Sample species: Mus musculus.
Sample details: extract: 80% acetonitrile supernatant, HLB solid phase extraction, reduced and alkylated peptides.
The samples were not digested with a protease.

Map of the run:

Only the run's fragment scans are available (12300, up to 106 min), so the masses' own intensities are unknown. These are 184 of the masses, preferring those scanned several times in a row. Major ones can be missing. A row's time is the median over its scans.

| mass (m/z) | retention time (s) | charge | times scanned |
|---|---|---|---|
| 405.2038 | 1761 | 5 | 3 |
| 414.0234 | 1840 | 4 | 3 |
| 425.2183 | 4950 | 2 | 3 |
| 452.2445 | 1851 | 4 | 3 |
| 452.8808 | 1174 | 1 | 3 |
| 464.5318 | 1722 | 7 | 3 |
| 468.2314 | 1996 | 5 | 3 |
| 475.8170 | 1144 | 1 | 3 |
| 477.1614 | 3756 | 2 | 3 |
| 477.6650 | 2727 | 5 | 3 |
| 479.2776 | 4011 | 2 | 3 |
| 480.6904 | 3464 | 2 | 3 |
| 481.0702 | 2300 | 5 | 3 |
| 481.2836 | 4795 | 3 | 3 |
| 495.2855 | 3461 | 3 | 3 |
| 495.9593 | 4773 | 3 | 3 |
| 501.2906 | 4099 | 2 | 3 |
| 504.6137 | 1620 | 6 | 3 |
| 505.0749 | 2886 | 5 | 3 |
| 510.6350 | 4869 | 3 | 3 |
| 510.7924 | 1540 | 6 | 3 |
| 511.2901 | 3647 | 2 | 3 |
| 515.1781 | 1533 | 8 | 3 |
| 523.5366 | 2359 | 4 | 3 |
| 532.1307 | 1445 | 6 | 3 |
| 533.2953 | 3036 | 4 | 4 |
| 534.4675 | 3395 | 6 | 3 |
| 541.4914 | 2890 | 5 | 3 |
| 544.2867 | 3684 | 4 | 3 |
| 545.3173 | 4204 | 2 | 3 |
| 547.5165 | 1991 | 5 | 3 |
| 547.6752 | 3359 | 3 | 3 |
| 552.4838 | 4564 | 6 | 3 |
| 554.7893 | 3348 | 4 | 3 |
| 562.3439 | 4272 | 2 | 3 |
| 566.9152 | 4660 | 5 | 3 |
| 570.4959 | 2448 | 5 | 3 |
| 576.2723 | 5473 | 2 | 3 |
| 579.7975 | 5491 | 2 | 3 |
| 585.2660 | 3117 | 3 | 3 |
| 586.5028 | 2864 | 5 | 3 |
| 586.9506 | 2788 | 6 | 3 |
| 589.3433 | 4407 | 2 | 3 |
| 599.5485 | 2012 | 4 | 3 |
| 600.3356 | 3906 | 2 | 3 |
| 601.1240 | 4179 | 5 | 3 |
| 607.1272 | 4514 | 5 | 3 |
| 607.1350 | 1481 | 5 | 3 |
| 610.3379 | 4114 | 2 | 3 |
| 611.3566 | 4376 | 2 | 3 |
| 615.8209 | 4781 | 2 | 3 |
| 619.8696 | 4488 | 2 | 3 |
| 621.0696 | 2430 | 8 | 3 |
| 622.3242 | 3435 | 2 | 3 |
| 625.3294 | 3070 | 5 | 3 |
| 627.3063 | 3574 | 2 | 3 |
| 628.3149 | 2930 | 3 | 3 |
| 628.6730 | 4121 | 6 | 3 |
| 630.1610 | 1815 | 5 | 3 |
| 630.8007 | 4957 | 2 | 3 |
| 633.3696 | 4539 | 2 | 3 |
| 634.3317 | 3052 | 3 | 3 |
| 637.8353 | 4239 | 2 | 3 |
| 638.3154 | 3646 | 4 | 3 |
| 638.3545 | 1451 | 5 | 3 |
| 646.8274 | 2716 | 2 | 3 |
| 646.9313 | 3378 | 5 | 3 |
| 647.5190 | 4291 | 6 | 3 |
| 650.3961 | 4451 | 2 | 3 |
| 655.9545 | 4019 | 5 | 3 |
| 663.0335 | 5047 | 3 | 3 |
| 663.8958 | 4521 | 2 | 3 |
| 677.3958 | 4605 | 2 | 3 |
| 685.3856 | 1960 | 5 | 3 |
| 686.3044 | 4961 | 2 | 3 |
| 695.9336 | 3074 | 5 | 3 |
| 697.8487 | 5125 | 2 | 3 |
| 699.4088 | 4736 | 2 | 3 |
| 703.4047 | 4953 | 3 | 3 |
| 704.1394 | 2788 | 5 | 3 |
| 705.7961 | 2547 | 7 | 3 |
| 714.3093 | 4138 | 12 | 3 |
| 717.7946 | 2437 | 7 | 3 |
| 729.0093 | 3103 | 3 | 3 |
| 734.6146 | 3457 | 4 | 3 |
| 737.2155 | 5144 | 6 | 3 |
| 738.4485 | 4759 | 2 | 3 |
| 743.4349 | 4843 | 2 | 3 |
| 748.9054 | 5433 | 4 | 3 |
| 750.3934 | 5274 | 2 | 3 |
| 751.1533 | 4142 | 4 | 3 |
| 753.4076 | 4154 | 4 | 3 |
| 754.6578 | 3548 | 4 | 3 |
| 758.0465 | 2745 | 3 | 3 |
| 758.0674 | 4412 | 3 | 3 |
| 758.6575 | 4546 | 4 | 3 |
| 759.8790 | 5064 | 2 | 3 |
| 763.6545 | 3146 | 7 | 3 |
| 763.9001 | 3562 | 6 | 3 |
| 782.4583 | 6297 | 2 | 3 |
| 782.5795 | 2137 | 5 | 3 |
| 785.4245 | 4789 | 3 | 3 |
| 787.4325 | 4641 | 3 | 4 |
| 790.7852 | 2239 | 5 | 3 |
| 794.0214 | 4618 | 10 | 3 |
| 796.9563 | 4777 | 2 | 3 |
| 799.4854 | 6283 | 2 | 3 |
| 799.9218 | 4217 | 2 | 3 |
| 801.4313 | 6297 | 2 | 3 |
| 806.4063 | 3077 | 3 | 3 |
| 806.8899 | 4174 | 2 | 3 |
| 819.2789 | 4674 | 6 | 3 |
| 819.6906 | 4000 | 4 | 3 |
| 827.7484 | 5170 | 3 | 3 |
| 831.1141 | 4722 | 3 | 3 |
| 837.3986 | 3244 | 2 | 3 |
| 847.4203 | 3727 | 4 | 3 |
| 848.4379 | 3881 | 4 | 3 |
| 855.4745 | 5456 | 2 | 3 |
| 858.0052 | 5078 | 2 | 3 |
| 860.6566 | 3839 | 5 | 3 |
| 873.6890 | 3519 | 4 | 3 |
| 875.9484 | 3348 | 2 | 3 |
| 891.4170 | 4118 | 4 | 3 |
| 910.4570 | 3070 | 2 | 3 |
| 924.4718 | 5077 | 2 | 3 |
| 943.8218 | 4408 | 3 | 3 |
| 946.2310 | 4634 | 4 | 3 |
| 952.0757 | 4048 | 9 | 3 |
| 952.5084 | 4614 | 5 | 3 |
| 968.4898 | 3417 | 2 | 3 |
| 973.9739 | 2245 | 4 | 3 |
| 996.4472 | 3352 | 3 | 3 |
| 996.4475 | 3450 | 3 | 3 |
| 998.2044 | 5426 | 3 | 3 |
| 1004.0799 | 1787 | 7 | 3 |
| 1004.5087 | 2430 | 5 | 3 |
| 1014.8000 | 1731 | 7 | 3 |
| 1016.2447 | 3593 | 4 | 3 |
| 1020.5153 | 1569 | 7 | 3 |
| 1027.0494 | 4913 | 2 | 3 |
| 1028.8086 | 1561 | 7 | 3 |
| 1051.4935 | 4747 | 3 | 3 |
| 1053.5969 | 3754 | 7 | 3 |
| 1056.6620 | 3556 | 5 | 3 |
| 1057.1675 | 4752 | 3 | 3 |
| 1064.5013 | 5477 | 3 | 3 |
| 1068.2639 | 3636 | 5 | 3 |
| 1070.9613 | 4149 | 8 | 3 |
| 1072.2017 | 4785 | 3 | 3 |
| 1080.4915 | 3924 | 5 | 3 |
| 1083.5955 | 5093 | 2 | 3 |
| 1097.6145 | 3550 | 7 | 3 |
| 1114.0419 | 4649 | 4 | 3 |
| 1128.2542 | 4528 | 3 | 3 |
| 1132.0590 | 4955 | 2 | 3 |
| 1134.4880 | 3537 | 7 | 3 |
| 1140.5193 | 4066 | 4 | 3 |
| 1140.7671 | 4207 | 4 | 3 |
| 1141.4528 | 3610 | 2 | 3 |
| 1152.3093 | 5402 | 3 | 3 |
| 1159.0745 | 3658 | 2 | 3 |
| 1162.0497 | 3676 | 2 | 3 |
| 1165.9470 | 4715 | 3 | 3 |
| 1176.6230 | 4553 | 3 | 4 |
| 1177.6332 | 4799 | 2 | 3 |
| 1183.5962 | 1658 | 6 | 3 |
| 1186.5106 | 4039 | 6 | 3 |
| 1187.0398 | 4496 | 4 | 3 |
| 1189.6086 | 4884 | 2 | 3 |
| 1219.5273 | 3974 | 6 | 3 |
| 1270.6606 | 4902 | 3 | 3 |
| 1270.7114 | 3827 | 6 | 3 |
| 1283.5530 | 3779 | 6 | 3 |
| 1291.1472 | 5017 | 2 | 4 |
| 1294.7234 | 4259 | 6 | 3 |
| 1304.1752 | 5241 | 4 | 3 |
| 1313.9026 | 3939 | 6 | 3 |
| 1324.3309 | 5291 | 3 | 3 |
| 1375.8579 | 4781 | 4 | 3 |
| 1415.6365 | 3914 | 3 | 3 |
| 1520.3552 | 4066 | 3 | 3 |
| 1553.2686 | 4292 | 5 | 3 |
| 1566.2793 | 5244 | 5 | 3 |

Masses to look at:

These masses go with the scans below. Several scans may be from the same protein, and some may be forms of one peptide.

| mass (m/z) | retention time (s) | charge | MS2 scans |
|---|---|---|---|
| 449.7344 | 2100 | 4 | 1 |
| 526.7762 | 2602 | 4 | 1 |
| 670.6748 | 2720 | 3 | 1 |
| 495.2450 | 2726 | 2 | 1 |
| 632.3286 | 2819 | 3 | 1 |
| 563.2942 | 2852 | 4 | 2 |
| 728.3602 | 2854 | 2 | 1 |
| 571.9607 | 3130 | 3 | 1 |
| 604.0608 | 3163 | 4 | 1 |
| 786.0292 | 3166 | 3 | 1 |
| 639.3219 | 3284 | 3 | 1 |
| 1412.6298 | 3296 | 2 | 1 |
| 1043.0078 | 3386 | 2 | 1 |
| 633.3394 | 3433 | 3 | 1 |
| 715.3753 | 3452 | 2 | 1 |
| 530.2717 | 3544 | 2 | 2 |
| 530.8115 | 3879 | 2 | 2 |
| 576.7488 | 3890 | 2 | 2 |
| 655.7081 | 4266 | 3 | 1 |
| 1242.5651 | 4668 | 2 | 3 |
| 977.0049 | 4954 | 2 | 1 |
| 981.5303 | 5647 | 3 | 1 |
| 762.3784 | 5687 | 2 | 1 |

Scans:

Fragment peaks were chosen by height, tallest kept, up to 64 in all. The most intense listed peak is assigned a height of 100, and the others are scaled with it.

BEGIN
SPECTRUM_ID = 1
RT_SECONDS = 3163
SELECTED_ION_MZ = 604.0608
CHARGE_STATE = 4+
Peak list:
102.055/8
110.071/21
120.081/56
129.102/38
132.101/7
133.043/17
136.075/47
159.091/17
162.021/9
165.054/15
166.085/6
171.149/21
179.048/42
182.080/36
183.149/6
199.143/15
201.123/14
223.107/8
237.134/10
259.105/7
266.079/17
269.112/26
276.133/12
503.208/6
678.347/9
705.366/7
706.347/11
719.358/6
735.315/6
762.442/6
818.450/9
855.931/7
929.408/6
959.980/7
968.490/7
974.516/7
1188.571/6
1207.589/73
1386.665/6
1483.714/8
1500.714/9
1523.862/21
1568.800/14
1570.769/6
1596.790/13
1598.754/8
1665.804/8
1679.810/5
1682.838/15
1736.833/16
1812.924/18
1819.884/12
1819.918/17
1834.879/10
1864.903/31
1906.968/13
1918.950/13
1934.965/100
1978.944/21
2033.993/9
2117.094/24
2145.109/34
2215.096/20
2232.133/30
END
Sequence: VVVHNPSRPWWERYQPISY (fairly high, 90%)
Protein: Pancreatic alpha-amylase 2a5 (Amy2a5, P00688)
Interpreted peaks:
mz,ion
182.080,y1
269.112,y2
1864.903,y14
1978.944,y15
199.143,b2
1934.965,b15
2145.109,b17
2232.133,b18
171.149,a2
1906.968,a15
102.055,Imm-E
110.071,Imm-H
136.075,Imm-Y
159.091,Imm-W

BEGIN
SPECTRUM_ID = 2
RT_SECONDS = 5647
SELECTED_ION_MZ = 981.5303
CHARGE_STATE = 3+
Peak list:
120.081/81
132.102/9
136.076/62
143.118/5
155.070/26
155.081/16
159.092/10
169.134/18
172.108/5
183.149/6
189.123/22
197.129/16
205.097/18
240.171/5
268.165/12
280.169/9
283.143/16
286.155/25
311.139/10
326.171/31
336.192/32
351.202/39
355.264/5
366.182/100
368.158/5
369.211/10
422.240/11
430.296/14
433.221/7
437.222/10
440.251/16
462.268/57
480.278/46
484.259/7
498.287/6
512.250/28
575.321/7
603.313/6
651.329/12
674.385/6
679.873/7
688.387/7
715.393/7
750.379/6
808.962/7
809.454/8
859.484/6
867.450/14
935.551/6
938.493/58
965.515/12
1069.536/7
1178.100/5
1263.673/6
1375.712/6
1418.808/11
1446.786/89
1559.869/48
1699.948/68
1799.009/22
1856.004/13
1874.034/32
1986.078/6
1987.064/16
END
Sequence: C(cam)IQKWIQQRKLDYLGIPVFYGFGL (low, 55%)
Protein: Serine/threonine-protein kinase VRK2 (Vrk2, Q8BN21), if the peptide is right
Interpreted peaks:
mz,ion
132.102,y1
189.123,y2
336.192,y3
1986.078,y17
1856.004,b14-H2O
268.165,internal GIP
368.158,internal FYG
120.081,Imm-F
136.076,Imm-Y
159.092,Imm-W

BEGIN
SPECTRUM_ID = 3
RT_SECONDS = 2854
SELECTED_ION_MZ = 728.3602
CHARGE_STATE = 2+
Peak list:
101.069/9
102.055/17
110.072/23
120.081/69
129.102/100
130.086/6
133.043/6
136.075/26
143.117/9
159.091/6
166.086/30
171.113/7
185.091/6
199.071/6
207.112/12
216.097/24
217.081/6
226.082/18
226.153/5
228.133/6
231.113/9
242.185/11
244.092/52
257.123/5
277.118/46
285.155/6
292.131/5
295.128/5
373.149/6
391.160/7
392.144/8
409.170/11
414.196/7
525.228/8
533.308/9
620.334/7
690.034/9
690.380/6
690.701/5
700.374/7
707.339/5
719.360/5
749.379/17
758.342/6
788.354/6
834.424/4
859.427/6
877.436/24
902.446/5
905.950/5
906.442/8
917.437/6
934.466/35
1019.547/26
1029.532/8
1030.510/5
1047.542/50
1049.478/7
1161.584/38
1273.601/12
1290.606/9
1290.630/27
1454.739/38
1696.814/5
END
Sequence: LKGSFSEQGINEF (high, 98%)
Protein: Protein disulfide-isomerase A6 (Pdia6, Q922R8)
Interpreted peaks:
mz,ion
166.086,y1
295.128,y2
409.170,y3
707.339,y6
242.185,b2
533.308,b5
620.334,b6
749.379,b7
877.436,b8
934.466,b9
1047.542,b10
1161.584,b11
1290.630,b12
277.118,y2-H2O
391.160,y3-H2O
392.144,y3-NH3
859.427,b8-H2O
917.437,b9-NH3
1029.532,b10-H2O
1030.510,b10-NH3
1273.601,b12-NH3
1019.547,a10
719.360,prec-H2O^2
143.117,internal GI-CO
171.113,internal GI
199.071,internal SE-H2O
216.097,internal NE-CO
217.081,internal SE
226.082,internal NE-H2O
228.133,internal IN
244.092,internal NE
285.155,internal GIN
414.196,internal GINE
102.055,Imm-E
120.081,Imm-F

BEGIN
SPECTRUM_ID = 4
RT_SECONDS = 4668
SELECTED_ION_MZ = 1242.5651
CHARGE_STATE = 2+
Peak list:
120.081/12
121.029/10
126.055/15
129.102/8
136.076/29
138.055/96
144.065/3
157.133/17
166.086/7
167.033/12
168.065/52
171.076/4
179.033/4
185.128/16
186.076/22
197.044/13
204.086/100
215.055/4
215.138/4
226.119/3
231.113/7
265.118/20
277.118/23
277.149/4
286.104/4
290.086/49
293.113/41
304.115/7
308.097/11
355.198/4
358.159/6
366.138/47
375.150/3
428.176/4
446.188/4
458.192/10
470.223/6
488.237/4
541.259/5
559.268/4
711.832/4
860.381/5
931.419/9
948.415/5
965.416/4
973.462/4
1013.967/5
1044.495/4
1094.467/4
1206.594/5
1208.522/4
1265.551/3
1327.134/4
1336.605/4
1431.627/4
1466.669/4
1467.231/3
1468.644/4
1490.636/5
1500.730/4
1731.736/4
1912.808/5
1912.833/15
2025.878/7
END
Sequence: ALSTDAFNYATYHTLDEIYEF (fairly high, 90%)
Protein: Carboxypeptidase A1 (Cpa1, Q7TPZ8)
Interpreted peaks:
mz,ion
166.086,y1
458.192,y3
185.128,b2
488.237,b5
559.268,b6
1013.967,b18^2
277.118,y2-H2O
355.198,b4-H2O
470.223,b5-H2O
541.259,b6-H2O
948.415,b17-H2O^2
157.133,a2
120.081,Imm-F
136.076,Imm-Y

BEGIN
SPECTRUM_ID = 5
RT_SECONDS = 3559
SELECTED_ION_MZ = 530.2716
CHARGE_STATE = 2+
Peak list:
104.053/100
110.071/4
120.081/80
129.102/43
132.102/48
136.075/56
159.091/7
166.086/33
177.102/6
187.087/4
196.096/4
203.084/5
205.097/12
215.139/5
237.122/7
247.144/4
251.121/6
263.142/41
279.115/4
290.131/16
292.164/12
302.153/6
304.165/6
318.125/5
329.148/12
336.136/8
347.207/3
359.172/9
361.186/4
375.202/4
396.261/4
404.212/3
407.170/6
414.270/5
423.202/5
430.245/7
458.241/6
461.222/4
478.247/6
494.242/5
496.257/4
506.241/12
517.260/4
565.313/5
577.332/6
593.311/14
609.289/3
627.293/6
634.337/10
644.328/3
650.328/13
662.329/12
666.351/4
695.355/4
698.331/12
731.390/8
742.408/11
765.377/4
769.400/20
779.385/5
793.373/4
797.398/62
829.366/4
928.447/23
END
Sequence: YKMAVGFML (fairly high, 95%)
Protein: Pancreatic alpha-amylase 2a5 (Amy2a5, P00688) (or a close relative)
Interpreted peaks:
mz,ion
132.102,y1
263.142,y2
292.164,b2
423.202,b3
494.242,b4
593.311,b5
650.328,b6
797.398,b7
928.447,b8
779.385,b7-H2O
565.313,a5
769.400,a7
177.102,internal GF-CO
203.084,internal MA
205.097,internal GF
251.121,internal FM-CO
279.115,internal FM
302.153,internal MAV
304.165,internal VGF
336.136,internal GFM
359.172,internal MAVG
375.202,internal AVGF
430.245,internal KMAV
104.053,Imm-M
120.081,Imm-F
136.075,Imm-Y

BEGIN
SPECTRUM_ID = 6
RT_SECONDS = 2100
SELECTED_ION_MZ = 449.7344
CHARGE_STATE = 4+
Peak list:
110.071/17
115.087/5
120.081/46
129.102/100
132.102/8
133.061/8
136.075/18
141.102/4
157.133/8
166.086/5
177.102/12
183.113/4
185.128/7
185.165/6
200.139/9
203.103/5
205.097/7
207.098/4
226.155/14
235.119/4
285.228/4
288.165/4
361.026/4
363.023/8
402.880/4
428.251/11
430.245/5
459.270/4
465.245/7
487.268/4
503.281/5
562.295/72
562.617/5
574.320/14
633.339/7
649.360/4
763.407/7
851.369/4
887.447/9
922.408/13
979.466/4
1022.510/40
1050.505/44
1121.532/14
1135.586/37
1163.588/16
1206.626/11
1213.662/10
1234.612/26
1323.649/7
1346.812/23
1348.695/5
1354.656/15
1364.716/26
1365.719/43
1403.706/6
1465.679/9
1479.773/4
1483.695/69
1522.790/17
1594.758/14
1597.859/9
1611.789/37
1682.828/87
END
Sequence: IAKEC(cam)ERYLAPKGFGG (high, 99%)
Protein: Pancreatic alpha-amylase 2a5 (Amy2a5, P00688)
Interpreted peaks:
mz,ion
133.061,y2
465.245,y5
562.295,y6
633.339,y7
1354.656,y12
1483.695,y13
1611.789,y14
1682.828,y15
185.128,b2
887.447,b7
1050.505,b8
1163.588,b9
1234.612,b10
487.268,b12^3
1465.679,y13-H2O
1594.758,y14-NH3
157.133,a2
285.228,a3
1022.510,a8
1135.586,a9
1206.626,a10
177.102,internal GF-CO
200.139,internal AK
205.097,internal GF
226.155,internal PK
430.245,internal PKGF
120.081,Imm-F
136.075,Imm-Y

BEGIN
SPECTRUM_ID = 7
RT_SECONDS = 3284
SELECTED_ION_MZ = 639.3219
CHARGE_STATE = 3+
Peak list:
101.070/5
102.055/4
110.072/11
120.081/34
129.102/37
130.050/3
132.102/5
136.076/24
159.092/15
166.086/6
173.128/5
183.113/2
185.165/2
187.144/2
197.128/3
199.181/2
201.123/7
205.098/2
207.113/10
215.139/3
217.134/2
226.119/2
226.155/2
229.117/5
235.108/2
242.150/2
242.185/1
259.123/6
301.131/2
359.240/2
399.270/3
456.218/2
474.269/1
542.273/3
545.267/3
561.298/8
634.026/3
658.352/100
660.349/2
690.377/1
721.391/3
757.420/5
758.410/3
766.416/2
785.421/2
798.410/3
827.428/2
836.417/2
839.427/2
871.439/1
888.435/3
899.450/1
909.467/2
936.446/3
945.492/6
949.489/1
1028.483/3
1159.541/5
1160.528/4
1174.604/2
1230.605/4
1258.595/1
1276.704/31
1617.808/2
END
Sequence: LKNWGEGWGMVPSDRAL (high, 99%)
Protein: a variant or close relative of Pancreatic alpha-amylase 2a5 (Amy2a5, P00688)
Interpreted peaks:
mz,ion
132.102,y1
359.240,y3
474.269,y4
561.298,y5
658.352,y6
757.420,y7
945.492,y9
242.185,b2
1028.483,b9
1159.541,b10
1258.595,b11
871.439,y8-NH3
1230.605,a11
301.131,internal GWG
456.218,internal PSDR
102.055,Imm-E
159.092,Imm-W

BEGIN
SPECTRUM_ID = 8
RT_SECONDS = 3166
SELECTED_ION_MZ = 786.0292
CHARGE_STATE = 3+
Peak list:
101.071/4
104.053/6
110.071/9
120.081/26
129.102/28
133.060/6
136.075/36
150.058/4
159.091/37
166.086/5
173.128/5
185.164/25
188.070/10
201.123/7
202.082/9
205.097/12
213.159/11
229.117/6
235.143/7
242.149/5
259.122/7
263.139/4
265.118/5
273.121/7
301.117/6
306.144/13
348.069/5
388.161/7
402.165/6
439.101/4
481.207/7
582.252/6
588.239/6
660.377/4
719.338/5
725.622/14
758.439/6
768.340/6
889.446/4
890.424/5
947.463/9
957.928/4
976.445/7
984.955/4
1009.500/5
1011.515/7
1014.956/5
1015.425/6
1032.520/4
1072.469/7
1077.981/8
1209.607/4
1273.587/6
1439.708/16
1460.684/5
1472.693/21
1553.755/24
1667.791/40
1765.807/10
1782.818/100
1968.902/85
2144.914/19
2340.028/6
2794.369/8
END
Sequence: SNWWDNNSNQVAFSRGNRGF (fairly high, 90%)
Protein: Pancreatic alpha-amylase 2a5 (Amy2a5, P00688)
Interpreted peaks:
mz,ion
166.086,y1
1011.515,y9
1439.708,y13
1553.755,y14
1667.791,y15
1782.818,y16
1968.902,y17
984.955,y17^2
202.082,b2
388.161,b3
205.097,y2-H2O
1765.807,y16-NH3
976.445,y17-NH3^2
306.144,internal AFS
101.071,Imm-Q
120.081,Imm-F
159.091,Imm-W

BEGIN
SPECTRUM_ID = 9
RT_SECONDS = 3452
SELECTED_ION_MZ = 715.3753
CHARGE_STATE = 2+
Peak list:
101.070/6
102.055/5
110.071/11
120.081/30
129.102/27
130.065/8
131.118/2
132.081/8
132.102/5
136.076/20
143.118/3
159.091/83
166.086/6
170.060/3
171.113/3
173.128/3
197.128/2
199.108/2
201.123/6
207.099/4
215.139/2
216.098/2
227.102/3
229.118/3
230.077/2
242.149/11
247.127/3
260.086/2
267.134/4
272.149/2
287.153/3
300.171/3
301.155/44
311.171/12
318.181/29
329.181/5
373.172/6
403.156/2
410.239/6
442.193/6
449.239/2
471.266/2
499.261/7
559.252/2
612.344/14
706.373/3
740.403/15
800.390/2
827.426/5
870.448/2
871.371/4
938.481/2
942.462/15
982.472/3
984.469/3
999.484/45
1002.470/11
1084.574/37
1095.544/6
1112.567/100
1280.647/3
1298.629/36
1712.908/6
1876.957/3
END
Sequence: NREVIQSDGLWL (high, 99%)
Protein: Protein disulfide-isomerase A6 (Pdia6, Q922R8)
Interpreted peaks:
mz,ion
132.102,y1
318.181,y2
499.261,b4
612.344,b5
740.403,b6
942.462,b8
999.484,b9
1112.567,b10
300.171,y2-H2O
800.390,y7-H2O
1095.544,b10-NH3
1280.647,b11-H2O
471.266,a4
1084.574,a10
706.373,prec-H2O^2
143.118,internal GL-CO
171.113,internal GL
201.123,internal EV-CO
216.098,internal QS
229.118,internal EV
242.149,internal IQ
260.086,internal SDG
311.171,internal IQS-H2O
329.181,internal IQS
373.172,internal SDGL
101.070,Imm-Q
102.055,Imm-E
159.091,Imm-W

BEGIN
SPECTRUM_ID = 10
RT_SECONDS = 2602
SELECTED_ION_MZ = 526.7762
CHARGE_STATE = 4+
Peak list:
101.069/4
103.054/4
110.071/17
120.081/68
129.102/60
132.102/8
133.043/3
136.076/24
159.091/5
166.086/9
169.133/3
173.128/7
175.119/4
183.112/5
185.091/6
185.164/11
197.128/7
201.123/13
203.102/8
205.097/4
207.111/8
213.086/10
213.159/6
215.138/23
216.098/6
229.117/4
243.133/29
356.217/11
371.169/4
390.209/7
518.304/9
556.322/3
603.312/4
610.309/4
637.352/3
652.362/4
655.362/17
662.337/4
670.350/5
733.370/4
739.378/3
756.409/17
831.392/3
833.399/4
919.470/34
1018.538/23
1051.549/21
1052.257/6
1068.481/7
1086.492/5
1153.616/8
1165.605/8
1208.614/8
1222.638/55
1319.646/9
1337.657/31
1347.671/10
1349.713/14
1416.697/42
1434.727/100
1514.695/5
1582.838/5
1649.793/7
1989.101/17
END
Sequence: LEIVTNPDGFVYTHKTNR (high, 99%)
Protein: Carboxypeptidase A1 (Cpa1, Q7TPZ8)
Interpreted peaks:
mz,ion
175.119,y1
390.209,y3
518.304,y4
655.362,y5
756.409,y6
919.470,y7
1018.538,y8
1165.605,y9
1222.638,y10
1337.657,y11
1434.727,y12
1649.793,y14
243.133,b2
356.217,b3
637.352,y5-H2O
739.378,y6-NH3
603.312,y10-NH3^2
1319.646,y11-H2O
1416.697,y12-H2O
652.362,b6-H2O
215.138,a2
173.128,internal VT-CO
183.112,internal VT-H2O
185.091,internal PD-CO
185.164,internal IV-CO
201.123,internal VT
205.097,internal GF
213.086,internal PD
213.159,internal IV
216.098,internal TN
110.071,Imm-H
120.081,Imm-F
136.076,Imm-Y

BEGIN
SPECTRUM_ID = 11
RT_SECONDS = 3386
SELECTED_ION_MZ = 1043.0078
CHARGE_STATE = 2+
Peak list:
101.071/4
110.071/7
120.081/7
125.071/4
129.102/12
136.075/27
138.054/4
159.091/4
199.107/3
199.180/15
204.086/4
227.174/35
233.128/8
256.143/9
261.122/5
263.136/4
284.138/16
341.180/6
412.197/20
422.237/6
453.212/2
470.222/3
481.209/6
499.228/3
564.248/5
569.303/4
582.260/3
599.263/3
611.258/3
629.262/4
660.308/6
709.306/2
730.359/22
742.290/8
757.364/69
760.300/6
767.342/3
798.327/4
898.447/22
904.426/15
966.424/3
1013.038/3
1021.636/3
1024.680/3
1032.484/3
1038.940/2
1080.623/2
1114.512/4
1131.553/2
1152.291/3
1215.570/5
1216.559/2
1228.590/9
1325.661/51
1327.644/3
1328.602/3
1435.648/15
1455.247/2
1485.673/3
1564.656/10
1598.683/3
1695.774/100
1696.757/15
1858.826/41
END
Sequence: LLYPYGYTSEPAPDKEEL (fairly high, 90%)
Protein: Carboxypeptidase A1 (Cpa1, Q7TPZ8)
Interpreted peaks:
mz,ion
730.359,y6
898.447,y8
1114.512,y10
1215.570,y11
1435.648,y13
1695.774,y15
1858.826,y16
227.174,b2
904.426,b16-NH3^2
199.180,a2
233.128,internal YP-CO
261.122,internal YP
341.180,internal PDK
470.222,internal PDKE
481.209,internal YPYG
599.263,internal PDKEE
136.075,Imm-Y

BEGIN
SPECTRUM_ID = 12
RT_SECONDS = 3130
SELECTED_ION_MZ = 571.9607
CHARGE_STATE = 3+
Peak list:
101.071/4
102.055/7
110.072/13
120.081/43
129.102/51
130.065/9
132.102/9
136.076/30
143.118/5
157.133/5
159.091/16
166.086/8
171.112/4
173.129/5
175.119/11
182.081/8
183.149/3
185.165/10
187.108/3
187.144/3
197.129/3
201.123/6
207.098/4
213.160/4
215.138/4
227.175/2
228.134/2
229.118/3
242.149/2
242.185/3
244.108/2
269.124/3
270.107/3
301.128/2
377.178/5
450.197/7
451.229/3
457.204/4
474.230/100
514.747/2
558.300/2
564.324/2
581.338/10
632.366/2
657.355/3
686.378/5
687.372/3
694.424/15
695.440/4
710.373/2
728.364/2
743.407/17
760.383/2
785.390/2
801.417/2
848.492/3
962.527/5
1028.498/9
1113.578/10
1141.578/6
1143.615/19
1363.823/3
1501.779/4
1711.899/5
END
Sequence: LKNWGEGWGLVPSDR (high, 99%)
Protein: Pancreatic alpha-amylase 2a5 (Amy2a5, P00688)
Interpreted peaks:
mz,ion
175.119,y1
377.178,y3
474.230,y4
686.378,y6
743.407,y7
242.185,b2
728.364,b6
785.390,b7
1028.498,b9
514.747,b9^2
1141.578,b10
457.204,y4-NH3
710.373,b6-H2O
1113.578,a10
301.128,internal GWG
102.055,Imm-E
159.091,Imm-W

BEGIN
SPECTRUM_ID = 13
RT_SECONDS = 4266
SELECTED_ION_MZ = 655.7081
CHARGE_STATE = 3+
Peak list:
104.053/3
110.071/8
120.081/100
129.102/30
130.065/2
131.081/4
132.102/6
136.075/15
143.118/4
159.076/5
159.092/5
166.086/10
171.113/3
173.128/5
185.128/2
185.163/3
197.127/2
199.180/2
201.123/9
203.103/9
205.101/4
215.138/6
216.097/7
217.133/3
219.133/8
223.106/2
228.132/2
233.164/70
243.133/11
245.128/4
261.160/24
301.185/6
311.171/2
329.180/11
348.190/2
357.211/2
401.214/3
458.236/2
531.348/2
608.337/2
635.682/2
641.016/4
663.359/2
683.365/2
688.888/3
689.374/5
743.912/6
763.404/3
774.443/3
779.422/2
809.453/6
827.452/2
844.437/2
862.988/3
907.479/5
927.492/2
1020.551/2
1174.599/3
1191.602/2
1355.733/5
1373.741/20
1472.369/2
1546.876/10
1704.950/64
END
Sequence: FLSAGLIDKIDNFKALSL (fairly high, 90%)
Protein: Transmembrane protein 43 (Tmem43, Q9DBS1)
Interpreted peaks:
mz,ion
132.102,y1
219.133,y2
531.348,y5
907.479,y8
688.888,y12^2
1546.876,y14
809.453,y15^2
1704.950,y16
261.160,b2
348.190,b3
201.123,y2-H2O
774.443,y7-H2O
401.214,b4-H2O
458.236,b5-H2O
233.164,a2
131.081,internal SA-CO
143.118,internal GL-CO
159.076,internal SA
171.113,internal GL
185.128,internal AL
216.097,internal SAG
329.180,internal LSAG
357.211,internal IDK
120.081,Imm-F

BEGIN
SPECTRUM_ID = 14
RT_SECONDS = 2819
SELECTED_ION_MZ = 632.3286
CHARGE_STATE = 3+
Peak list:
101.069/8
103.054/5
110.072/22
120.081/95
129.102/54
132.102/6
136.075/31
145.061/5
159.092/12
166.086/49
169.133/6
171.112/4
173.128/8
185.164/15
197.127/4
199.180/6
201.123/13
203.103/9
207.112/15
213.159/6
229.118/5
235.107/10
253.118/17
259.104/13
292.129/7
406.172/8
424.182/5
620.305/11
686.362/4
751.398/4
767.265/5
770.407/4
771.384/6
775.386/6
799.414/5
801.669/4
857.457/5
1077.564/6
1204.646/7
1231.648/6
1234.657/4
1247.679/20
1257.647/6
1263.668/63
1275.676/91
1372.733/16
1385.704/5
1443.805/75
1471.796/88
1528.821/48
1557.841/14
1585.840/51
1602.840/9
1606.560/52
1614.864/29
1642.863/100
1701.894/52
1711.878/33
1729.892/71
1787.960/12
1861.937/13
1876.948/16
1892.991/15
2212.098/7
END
Sequence: LRELSFGRGSTAPVGGGSF (fairly high, 90%)
Protein: Protein disulfide-isomerase A6 (Pdia6, Q922R8)
Interpreted peaks:
mz,ion
166.086,y1
253.118,y2
424.182,y5
620.305,y7
1204.646,b11
1275.676,b12
1372.733,b13
1471.796,b14
1528.821,b15
1585.840,b16
1642.863,b17
1729.892,b18
235.107,y2-H2O
292.129,y3-H2O
406.172,y5-H2O
1711.878,b18-H2O
1247.679,a12
1443.805,a14
1557.841,a16
1614.864,a17
1701.894,a18
145.061,internal GS
169.133,internal PV-CO
173.128,internal LS-CO
197.127,internal PV
201.123,internal LS
259.104,internal GGGS
120.081,Imm-F

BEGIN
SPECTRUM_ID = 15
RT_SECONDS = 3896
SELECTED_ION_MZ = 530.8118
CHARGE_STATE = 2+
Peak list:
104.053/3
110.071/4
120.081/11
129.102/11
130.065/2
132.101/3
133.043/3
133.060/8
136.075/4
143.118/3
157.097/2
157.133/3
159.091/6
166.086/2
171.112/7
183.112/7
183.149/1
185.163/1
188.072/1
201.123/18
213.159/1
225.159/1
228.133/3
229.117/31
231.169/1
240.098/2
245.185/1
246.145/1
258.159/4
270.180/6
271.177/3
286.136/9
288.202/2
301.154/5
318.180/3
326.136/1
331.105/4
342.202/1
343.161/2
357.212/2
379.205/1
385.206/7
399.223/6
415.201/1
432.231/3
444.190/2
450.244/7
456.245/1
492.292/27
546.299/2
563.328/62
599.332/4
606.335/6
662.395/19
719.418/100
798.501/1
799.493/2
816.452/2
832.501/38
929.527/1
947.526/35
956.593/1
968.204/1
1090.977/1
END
Sequence: IDIGVAGFRL (high, 99%)
Protein: Pancreatic alpha-amylase 2a5 (Amy2a5, P00688) (or a close relative)
Interpreted peaks:
mz,ion
132.101,y1
288.202,y2
492.292,y4
563.328,y5
662.395,y6
719.418,y7
832.501,y8
947.526,y9
229.117,b2
342.202,b3
399.223,b4
271.177,y2-NH3
546.299,y5-NH3
201.123,a2
129.102,internal GV-CO
143.118,internal IG-CO
157.097,internal GV
171.112,internal IG
228.133,internal GVA
270.180,internal IGV
286.136,internal DIG
385.206,internal DIGV
432.231,internal AGFR
120.081,Imm-F

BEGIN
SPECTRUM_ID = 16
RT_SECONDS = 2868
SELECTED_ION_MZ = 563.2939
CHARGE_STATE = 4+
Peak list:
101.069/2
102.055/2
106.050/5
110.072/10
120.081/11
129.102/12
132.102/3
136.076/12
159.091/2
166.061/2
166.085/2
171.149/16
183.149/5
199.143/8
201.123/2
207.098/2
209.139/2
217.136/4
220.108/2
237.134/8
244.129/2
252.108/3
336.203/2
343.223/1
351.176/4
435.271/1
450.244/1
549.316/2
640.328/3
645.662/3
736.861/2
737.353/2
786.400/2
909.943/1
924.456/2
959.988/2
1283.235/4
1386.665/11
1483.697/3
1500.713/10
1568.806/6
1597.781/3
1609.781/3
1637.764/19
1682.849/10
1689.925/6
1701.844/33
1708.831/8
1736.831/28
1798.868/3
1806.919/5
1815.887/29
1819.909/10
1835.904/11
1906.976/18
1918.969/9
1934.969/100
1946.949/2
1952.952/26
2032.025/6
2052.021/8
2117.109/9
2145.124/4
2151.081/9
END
Relative to scan 1, this peptide measures about 163.07 Da lighter. Recurring here: that scan's b2, b15 and b17. Moved by the same mass: scan 1's y14 to 1701.844 (y13 here), y15 to 1815.887 (y14 here).
Sequence: VVVHNPSRPWWERYQPIS (high, 99%)
Protein: Pancreatic alpha-amylase 2a5 (Amy2a5, P00688)
Interpreted peaks:
mz,ion
106.050,y1
1701.844,y13
1815.887,y14
1952.952,y15
2052.021,y16
2151.081,y17
199.143,b2
435.271,b4
549.316,b5
1806.919,b14
1934.969,b15
645.662,b15^3
2032.025,b16
2145.124,b17
201.123,y2-H2O
1798.868,y14-NH3
171.149,a2
1906.976,a15
2117.109,a17
209.139,internal VH-CO
237.134,internal VH
252.108,internal HN
336.203,internal VVH
351.176,internal VHN
450.244,internal VVHN
101.069,Imm-Q
102.055,Imm-E
110.072,Imm-H
136.076,Imm-Y
159.091,Imm-W

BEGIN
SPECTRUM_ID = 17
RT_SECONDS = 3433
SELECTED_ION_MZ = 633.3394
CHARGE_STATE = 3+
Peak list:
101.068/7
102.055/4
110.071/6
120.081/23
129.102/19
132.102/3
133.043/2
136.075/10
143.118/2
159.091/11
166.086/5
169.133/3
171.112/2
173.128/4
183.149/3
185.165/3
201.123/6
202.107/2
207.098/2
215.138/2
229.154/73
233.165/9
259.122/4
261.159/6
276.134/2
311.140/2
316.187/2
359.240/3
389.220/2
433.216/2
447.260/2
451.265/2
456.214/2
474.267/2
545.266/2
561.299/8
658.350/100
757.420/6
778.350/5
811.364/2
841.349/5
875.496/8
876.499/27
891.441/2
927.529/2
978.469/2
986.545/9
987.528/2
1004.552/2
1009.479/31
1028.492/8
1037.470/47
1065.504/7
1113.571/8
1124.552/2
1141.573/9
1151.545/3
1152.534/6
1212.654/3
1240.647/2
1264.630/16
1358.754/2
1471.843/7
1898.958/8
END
Relative to scan 12, the neutral mass is about 184.14 Da heavier. Recurring here: that scan's b9 and b10. Moved by the same mass: that scan's y7 to 927.529 (y9 here).
Sequence: LKNWGEGWGLVPSDRAL (fairly high, 90%)
Protein: Pancreatic alpha-amylase 2a5 (Amy2a5, P00688)
Interpreted peaks:
mz,ion
132.102,y1
359.240,y3
474.267,y4
561.299,y5
658.350,y6
757.420,y7
927.529,y9
1028.492,b9
1141.573,b10
1240.647,b11
1124.552,b10-NH3
1212.654,a11
102.055,Imm-E
159.091,Imm-W

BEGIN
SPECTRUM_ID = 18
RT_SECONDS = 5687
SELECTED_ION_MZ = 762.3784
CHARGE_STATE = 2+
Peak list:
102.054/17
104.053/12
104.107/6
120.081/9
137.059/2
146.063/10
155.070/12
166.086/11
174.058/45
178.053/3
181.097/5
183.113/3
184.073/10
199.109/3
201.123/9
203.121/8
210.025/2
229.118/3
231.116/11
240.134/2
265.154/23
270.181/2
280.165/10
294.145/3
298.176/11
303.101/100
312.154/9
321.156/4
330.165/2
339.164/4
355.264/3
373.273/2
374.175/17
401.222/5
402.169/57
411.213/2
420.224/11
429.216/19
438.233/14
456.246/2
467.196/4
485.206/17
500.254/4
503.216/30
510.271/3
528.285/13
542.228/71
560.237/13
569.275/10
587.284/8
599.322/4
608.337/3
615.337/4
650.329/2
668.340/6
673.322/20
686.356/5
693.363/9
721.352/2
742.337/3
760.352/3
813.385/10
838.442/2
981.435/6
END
Sequence: (ac)-MEVTGISAPTVMVF (high, 99%)
Protein: Tubulin-folding cofactor B (Tbcb, Q9D1E6)
Interpreted peaks:
mz,ion
166.086,y1
265.154,y2
693.363,y6
174.058,b1
303.101,b2
402.169,b3
503.216,b4
560.237,b5
673.322,b6
760.352,b7
485.206,b4-H2O
542.228,b5-H2O
742.337,b7-H2O
813.385,b8-H2O
146.063,a1
374.175,a3
181.097,internal PT-H2O
183.113,internal VT-H2O
199.109,internal PT
201.123,internal VT
203.121,internal VM-CO
229.118,internal EV
231.116,internal VM
280.165,internal PTV-H2O
298.176,internal PTV
312.154,internal EVT-H2O
330.165,internal EVT
429.216,internal PTVM
528.285,internal PTVMV
102.054,Imm-E
104.053,Imm-M
120.081,Imm-F

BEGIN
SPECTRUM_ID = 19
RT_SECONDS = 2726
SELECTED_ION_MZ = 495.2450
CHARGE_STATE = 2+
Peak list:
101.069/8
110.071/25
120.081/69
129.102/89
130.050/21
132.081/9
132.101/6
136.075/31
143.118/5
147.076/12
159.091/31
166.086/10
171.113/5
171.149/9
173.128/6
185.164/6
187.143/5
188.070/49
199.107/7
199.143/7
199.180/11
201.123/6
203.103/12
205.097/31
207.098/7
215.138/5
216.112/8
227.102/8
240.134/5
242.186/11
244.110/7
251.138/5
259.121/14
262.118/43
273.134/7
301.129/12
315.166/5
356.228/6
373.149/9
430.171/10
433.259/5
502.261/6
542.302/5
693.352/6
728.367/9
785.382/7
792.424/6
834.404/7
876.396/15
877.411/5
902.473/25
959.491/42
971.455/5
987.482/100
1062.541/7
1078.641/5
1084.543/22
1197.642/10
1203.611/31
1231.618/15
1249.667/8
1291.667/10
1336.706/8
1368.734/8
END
Compared with scan 12, the neutral mass is about 724.38 Da lighter. Recurring here: that scan's b2, b6 and b7.
Sequence: LKNWGEGW (fairly high, 95%)
Protein: Pancreatic alpha-amylase 2a5 (Amy2a5, P00688) (or a close relative)
Interpreted peaks:
mz,ion
205.097,y1
262.118,y2
876.396,y7
242.186,b2
356.228,b3
542.302,b4
728.367,b6
785.382,b7
373.149,y3-H2O
430.171,y4-H2O
159.091,Imm-W

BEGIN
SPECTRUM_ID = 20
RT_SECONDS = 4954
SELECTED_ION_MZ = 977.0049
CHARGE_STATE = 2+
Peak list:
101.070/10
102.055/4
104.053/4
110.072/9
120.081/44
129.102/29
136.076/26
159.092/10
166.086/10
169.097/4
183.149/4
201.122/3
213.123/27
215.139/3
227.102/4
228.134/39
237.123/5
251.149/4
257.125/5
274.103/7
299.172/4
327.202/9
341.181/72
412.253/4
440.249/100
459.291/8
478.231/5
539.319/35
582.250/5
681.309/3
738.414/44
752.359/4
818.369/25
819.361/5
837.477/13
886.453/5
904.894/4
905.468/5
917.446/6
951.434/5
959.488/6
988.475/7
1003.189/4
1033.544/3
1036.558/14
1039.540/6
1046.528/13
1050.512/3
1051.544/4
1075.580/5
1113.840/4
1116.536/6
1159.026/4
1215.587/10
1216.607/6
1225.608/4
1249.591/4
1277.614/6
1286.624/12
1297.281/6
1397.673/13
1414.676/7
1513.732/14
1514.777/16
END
Sequence: (ac)-AVQVVQAVQAVHLESDAF (high, 99%)
Protein: Lys-63-specific deubiquitinase BRCC36 (Brcc3, P46737)
Interpreted peaks:
mz,ion
166.086,y1
237.123,y2
681.309,y6
818.369,y7
917.446,y8
988.475,y9
1116.536,y10
1215.587,y11
1286.624,y12
1414.676,y13
213.123,b2
341.181,b3
440.249,b4
539.319,b5
738.414,b7
837.477,b8
1397.673,y13-NH3
412.253,a4
228.134,internal VQ
251.149,internal HL
274.103,internal SDA
299.172,internal VQA
327.202,internal VQV
101.070,Imm-Q
102.055,Imm-E
110.072,Imm-H
120.081,Imm-F

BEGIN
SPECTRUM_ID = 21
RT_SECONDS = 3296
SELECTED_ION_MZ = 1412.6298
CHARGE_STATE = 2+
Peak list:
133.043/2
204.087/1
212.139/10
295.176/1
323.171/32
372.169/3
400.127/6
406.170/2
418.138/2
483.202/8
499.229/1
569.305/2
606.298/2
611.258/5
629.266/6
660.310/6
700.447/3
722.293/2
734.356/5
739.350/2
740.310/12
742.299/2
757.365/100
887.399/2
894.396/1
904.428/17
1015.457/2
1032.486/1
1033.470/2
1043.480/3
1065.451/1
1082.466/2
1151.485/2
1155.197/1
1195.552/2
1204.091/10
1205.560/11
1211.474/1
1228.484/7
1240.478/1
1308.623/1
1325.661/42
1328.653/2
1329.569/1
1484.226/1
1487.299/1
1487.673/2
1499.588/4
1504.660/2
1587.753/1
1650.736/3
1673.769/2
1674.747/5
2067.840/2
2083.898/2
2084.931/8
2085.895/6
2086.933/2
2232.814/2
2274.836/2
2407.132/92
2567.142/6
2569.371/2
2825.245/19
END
Sequence: EQC(cam)PPQPWQSTC(cam)PPVQFPPC(cam)QQK (fairly high, 90%)
Protein: Small proline-rich protein 2A1 (Sprr2a1, Q9CQK8)
Interpreted peaks:
mz,ion
660.310,y5
757.365,y6
904.428,y7
1032.486,y8
1325.661,y11
1673.769,y14
2084.931,y17
2407.132,y20
2567.142,y21
418.138,b3
740.310,b6
1151.485,b9
1499.588,b12
887.399,y7-NH3
1015.457,y8-NH3
1308.623,y11-NH3
1195.552,y20-NH3^2
400.127,b3-H2O
722.293,b6-H2O
323.171,internal PPQ
483.202,internal QC(cam)PP
499.229,internal PWQS
569.305,internal PPVQF
606.298,internal PPQPW
611.258,internal PPC(cam)QQ
734.356,internal PPQPWQ
133.043,Imm-C(cam)

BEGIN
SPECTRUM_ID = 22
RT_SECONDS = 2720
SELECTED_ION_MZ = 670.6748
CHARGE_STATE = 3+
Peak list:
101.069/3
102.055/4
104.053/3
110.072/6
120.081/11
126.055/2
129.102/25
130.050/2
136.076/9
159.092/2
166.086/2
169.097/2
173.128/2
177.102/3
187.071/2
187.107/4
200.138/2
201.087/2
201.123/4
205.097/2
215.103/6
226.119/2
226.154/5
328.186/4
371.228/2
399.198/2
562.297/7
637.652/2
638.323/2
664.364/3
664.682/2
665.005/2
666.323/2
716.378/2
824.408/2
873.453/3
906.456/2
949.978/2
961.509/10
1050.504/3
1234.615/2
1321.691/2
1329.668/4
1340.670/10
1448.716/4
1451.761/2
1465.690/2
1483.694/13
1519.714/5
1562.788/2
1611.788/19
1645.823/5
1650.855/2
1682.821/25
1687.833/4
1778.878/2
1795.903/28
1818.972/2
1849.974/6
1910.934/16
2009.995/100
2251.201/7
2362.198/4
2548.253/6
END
Relative to scan 6, the neutral mass is about 214.09 Da heavier. Shared peaks include scan 6's y6, y13, y14 and y15. Moved by the same mass: scan 6's b10 to 1448.716 (b12 here).
Sequence: VDIAKEC(cam)ERYLAPKGFGG (fairly high, 90%)
Protein: Pancreatic alpha-amylase 2a5 (Amy2a5, P00688)
Interpreted peaks:
mz,ion
562.297,y6
1483.694,y13
1611.788,y14
1682.821,y15
1795.903,y16
1910.934,y17
637.652,y17^3
215.103,b2
328.186,b3
1448.716,b12
1465.690,y13-H2O
1778.878,y16-NH3
187.107,a2
2009.995,prec
102.055,Imm-E
120.081,Imm-F
136.076,Imm-Y

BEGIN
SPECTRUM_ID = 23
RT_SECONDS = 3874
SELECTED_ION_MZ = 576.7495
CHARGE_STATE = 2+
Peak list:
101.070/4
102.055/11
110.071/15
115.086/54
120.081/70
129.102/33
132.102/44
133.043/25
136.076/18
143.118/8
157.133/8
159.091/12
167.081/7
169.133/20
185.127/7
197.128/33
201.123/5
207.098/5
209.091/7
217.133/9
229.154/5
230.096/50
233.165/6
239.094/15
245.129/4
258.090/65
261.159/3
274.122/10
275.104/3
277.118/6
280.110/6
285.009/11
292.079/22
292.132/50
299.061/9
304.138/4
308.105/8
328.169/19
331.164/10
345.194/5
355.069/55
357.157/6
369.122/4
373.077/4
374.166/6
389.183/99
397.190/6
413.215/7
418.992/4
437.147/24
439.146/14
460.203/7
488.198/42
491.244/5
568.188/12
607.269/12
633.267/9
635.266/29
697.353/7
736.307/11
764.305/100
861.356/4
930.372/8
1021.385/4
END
Sequence: PVMC(cam)FEPC(cam)L (high, 98%)
Protein: Small proline-rich protein 2A1 (Sprr2a1, Q9CQK8)
Interpreted peaks:
mz,ion
132.102,y1
292.132,y2
389.183,y3
197.128,b2
328.169,b3
488.198,b4
635.266,b5
764.305,b6
861.356,b7
1021.385,b8
274.122,y2-H2O
169.133,a2
460.203,a4
607.269,a5
230.096,internal PC(cam)-CO
258.090,internal PC(cam)
277.118,internal FE
280.110,internal C(cam)F-CO
292.079,internal MC(cam)
308.105,internal C(cam)F
437.147,internal C(cam)FE
439.146,internal MC(cam)F
568.188,internal MC(cam)FE
102.055,Imm-E
120.081,Imm-F
133.043,Imm-C(cam)

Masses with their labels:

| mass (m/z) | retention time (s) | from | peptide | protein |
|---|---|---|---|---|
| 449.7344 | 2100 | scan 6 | IAKEC(cam)ERYLAPKGFGG | Amy2a5 |
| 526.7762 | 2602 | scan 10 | LEIVTNPDGFVYTHKTNR | Cpa1 |
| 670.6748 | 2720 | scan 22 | VDIAKEC(cam)ERYLAPKGFGG | Amy2a5 |
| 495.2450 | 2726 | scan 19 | LKNWGEGW | Amy2a5 (or a close relative) |
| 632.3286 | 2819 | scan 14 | LRELSFGRGSTAPVGGGSF | Pdia6 |
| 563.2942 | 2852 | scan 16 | VVVHNPSRPWWERYQPIS | Amy2a5 |
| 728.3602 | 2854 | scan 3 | LKGSFSEQGINEF | Pdia6 |
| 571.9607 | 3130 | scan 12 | LKNWGEGWGLVPSDR | Amy2a5 |
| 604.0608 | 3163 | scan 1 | VVVHNPSRPWWERYQPISY | Amy2a5 |
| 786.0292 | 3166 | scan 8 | SNWWDNNSNQVAFSRGNRGF | Amy2a5 |
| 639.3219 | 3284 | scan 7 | LKNWGEGWGMVPSDRAL | a variant or close relative of Amy2a5 |
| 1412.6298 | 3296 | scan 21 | EQC(cam)PPQPWQSTC(cam)PPVQFPPC(cam)QQK | Sprr2a1 |
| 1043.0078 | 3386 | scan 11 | LLYPYGYTSEPAPDKEEL | Cpa1 |
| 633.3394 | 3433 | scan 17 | LKNWGEGWGLVPSDRAL | Amy2a5 |
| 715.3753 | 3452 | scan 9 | NREVIQSDGLWL | Pdia6 |
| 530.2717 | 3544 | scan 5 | YKMAVGFML | Amy2a5 (or a close relative) |
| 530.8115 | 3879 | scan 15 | IDIGVAGFRL | Amy2a5 (or a close relative) |
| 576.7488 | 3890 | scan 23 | PVMC(cam)FEPC(cam)L | Sprr2a1 |
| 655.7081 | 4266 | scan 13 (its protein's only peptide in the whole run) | FLSAGLIDKIDNFKALSL | Tmem43 (rests on one peptide) |
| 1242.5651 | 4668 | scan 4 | ALSTDAFNYATYHTLDEIYEF | Cpa1 |
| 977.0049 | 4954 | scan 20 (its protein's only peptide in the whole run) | (ac)-AVQVVQAVQAVHLESDAF | Brcc3 (rests on one peptide) |
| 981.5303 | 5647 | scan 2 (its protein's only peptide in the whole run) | C(cam)IQKWIQQRKLDYLGIPVFYGFGL (uncertain) | Vrk2, if the peptide is right (rests on one peptide) |
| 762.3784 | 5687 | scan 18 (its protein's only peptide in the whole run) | (ac)-MEVTGISAPTVMVF | Tbcb (rests on one peptide) |

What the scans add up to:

- Scans 1, 5, 6, 7, 8, 12, 15, 16, 17, 19 and 22: 11 peptides of Pancreatic alpha-amylase 2a5 (Amy2a5, P00688) or of its close relatives.
- Scans 3, 9 and 14: 3 peptides of Protein disulfide-isomerase A6 (Pdia6, Q922R8). These scans cover residues 36-47 and 372-403 of its 440 residues.
- Scans 4, 10 and 11: 3 peptides of Carboxypeptidase A1 (Cpa1, Q7TPZ8). These scans cover residues 111-131, 217-234 and 312-329 of its 419 residues.
- Scans 21 and 23: 2 peptides of Small proline-rich protein 2A1 (Sprr2a1, Q9CQK8). These scans cover residues 38-46 and 61-83 of its 83 residues.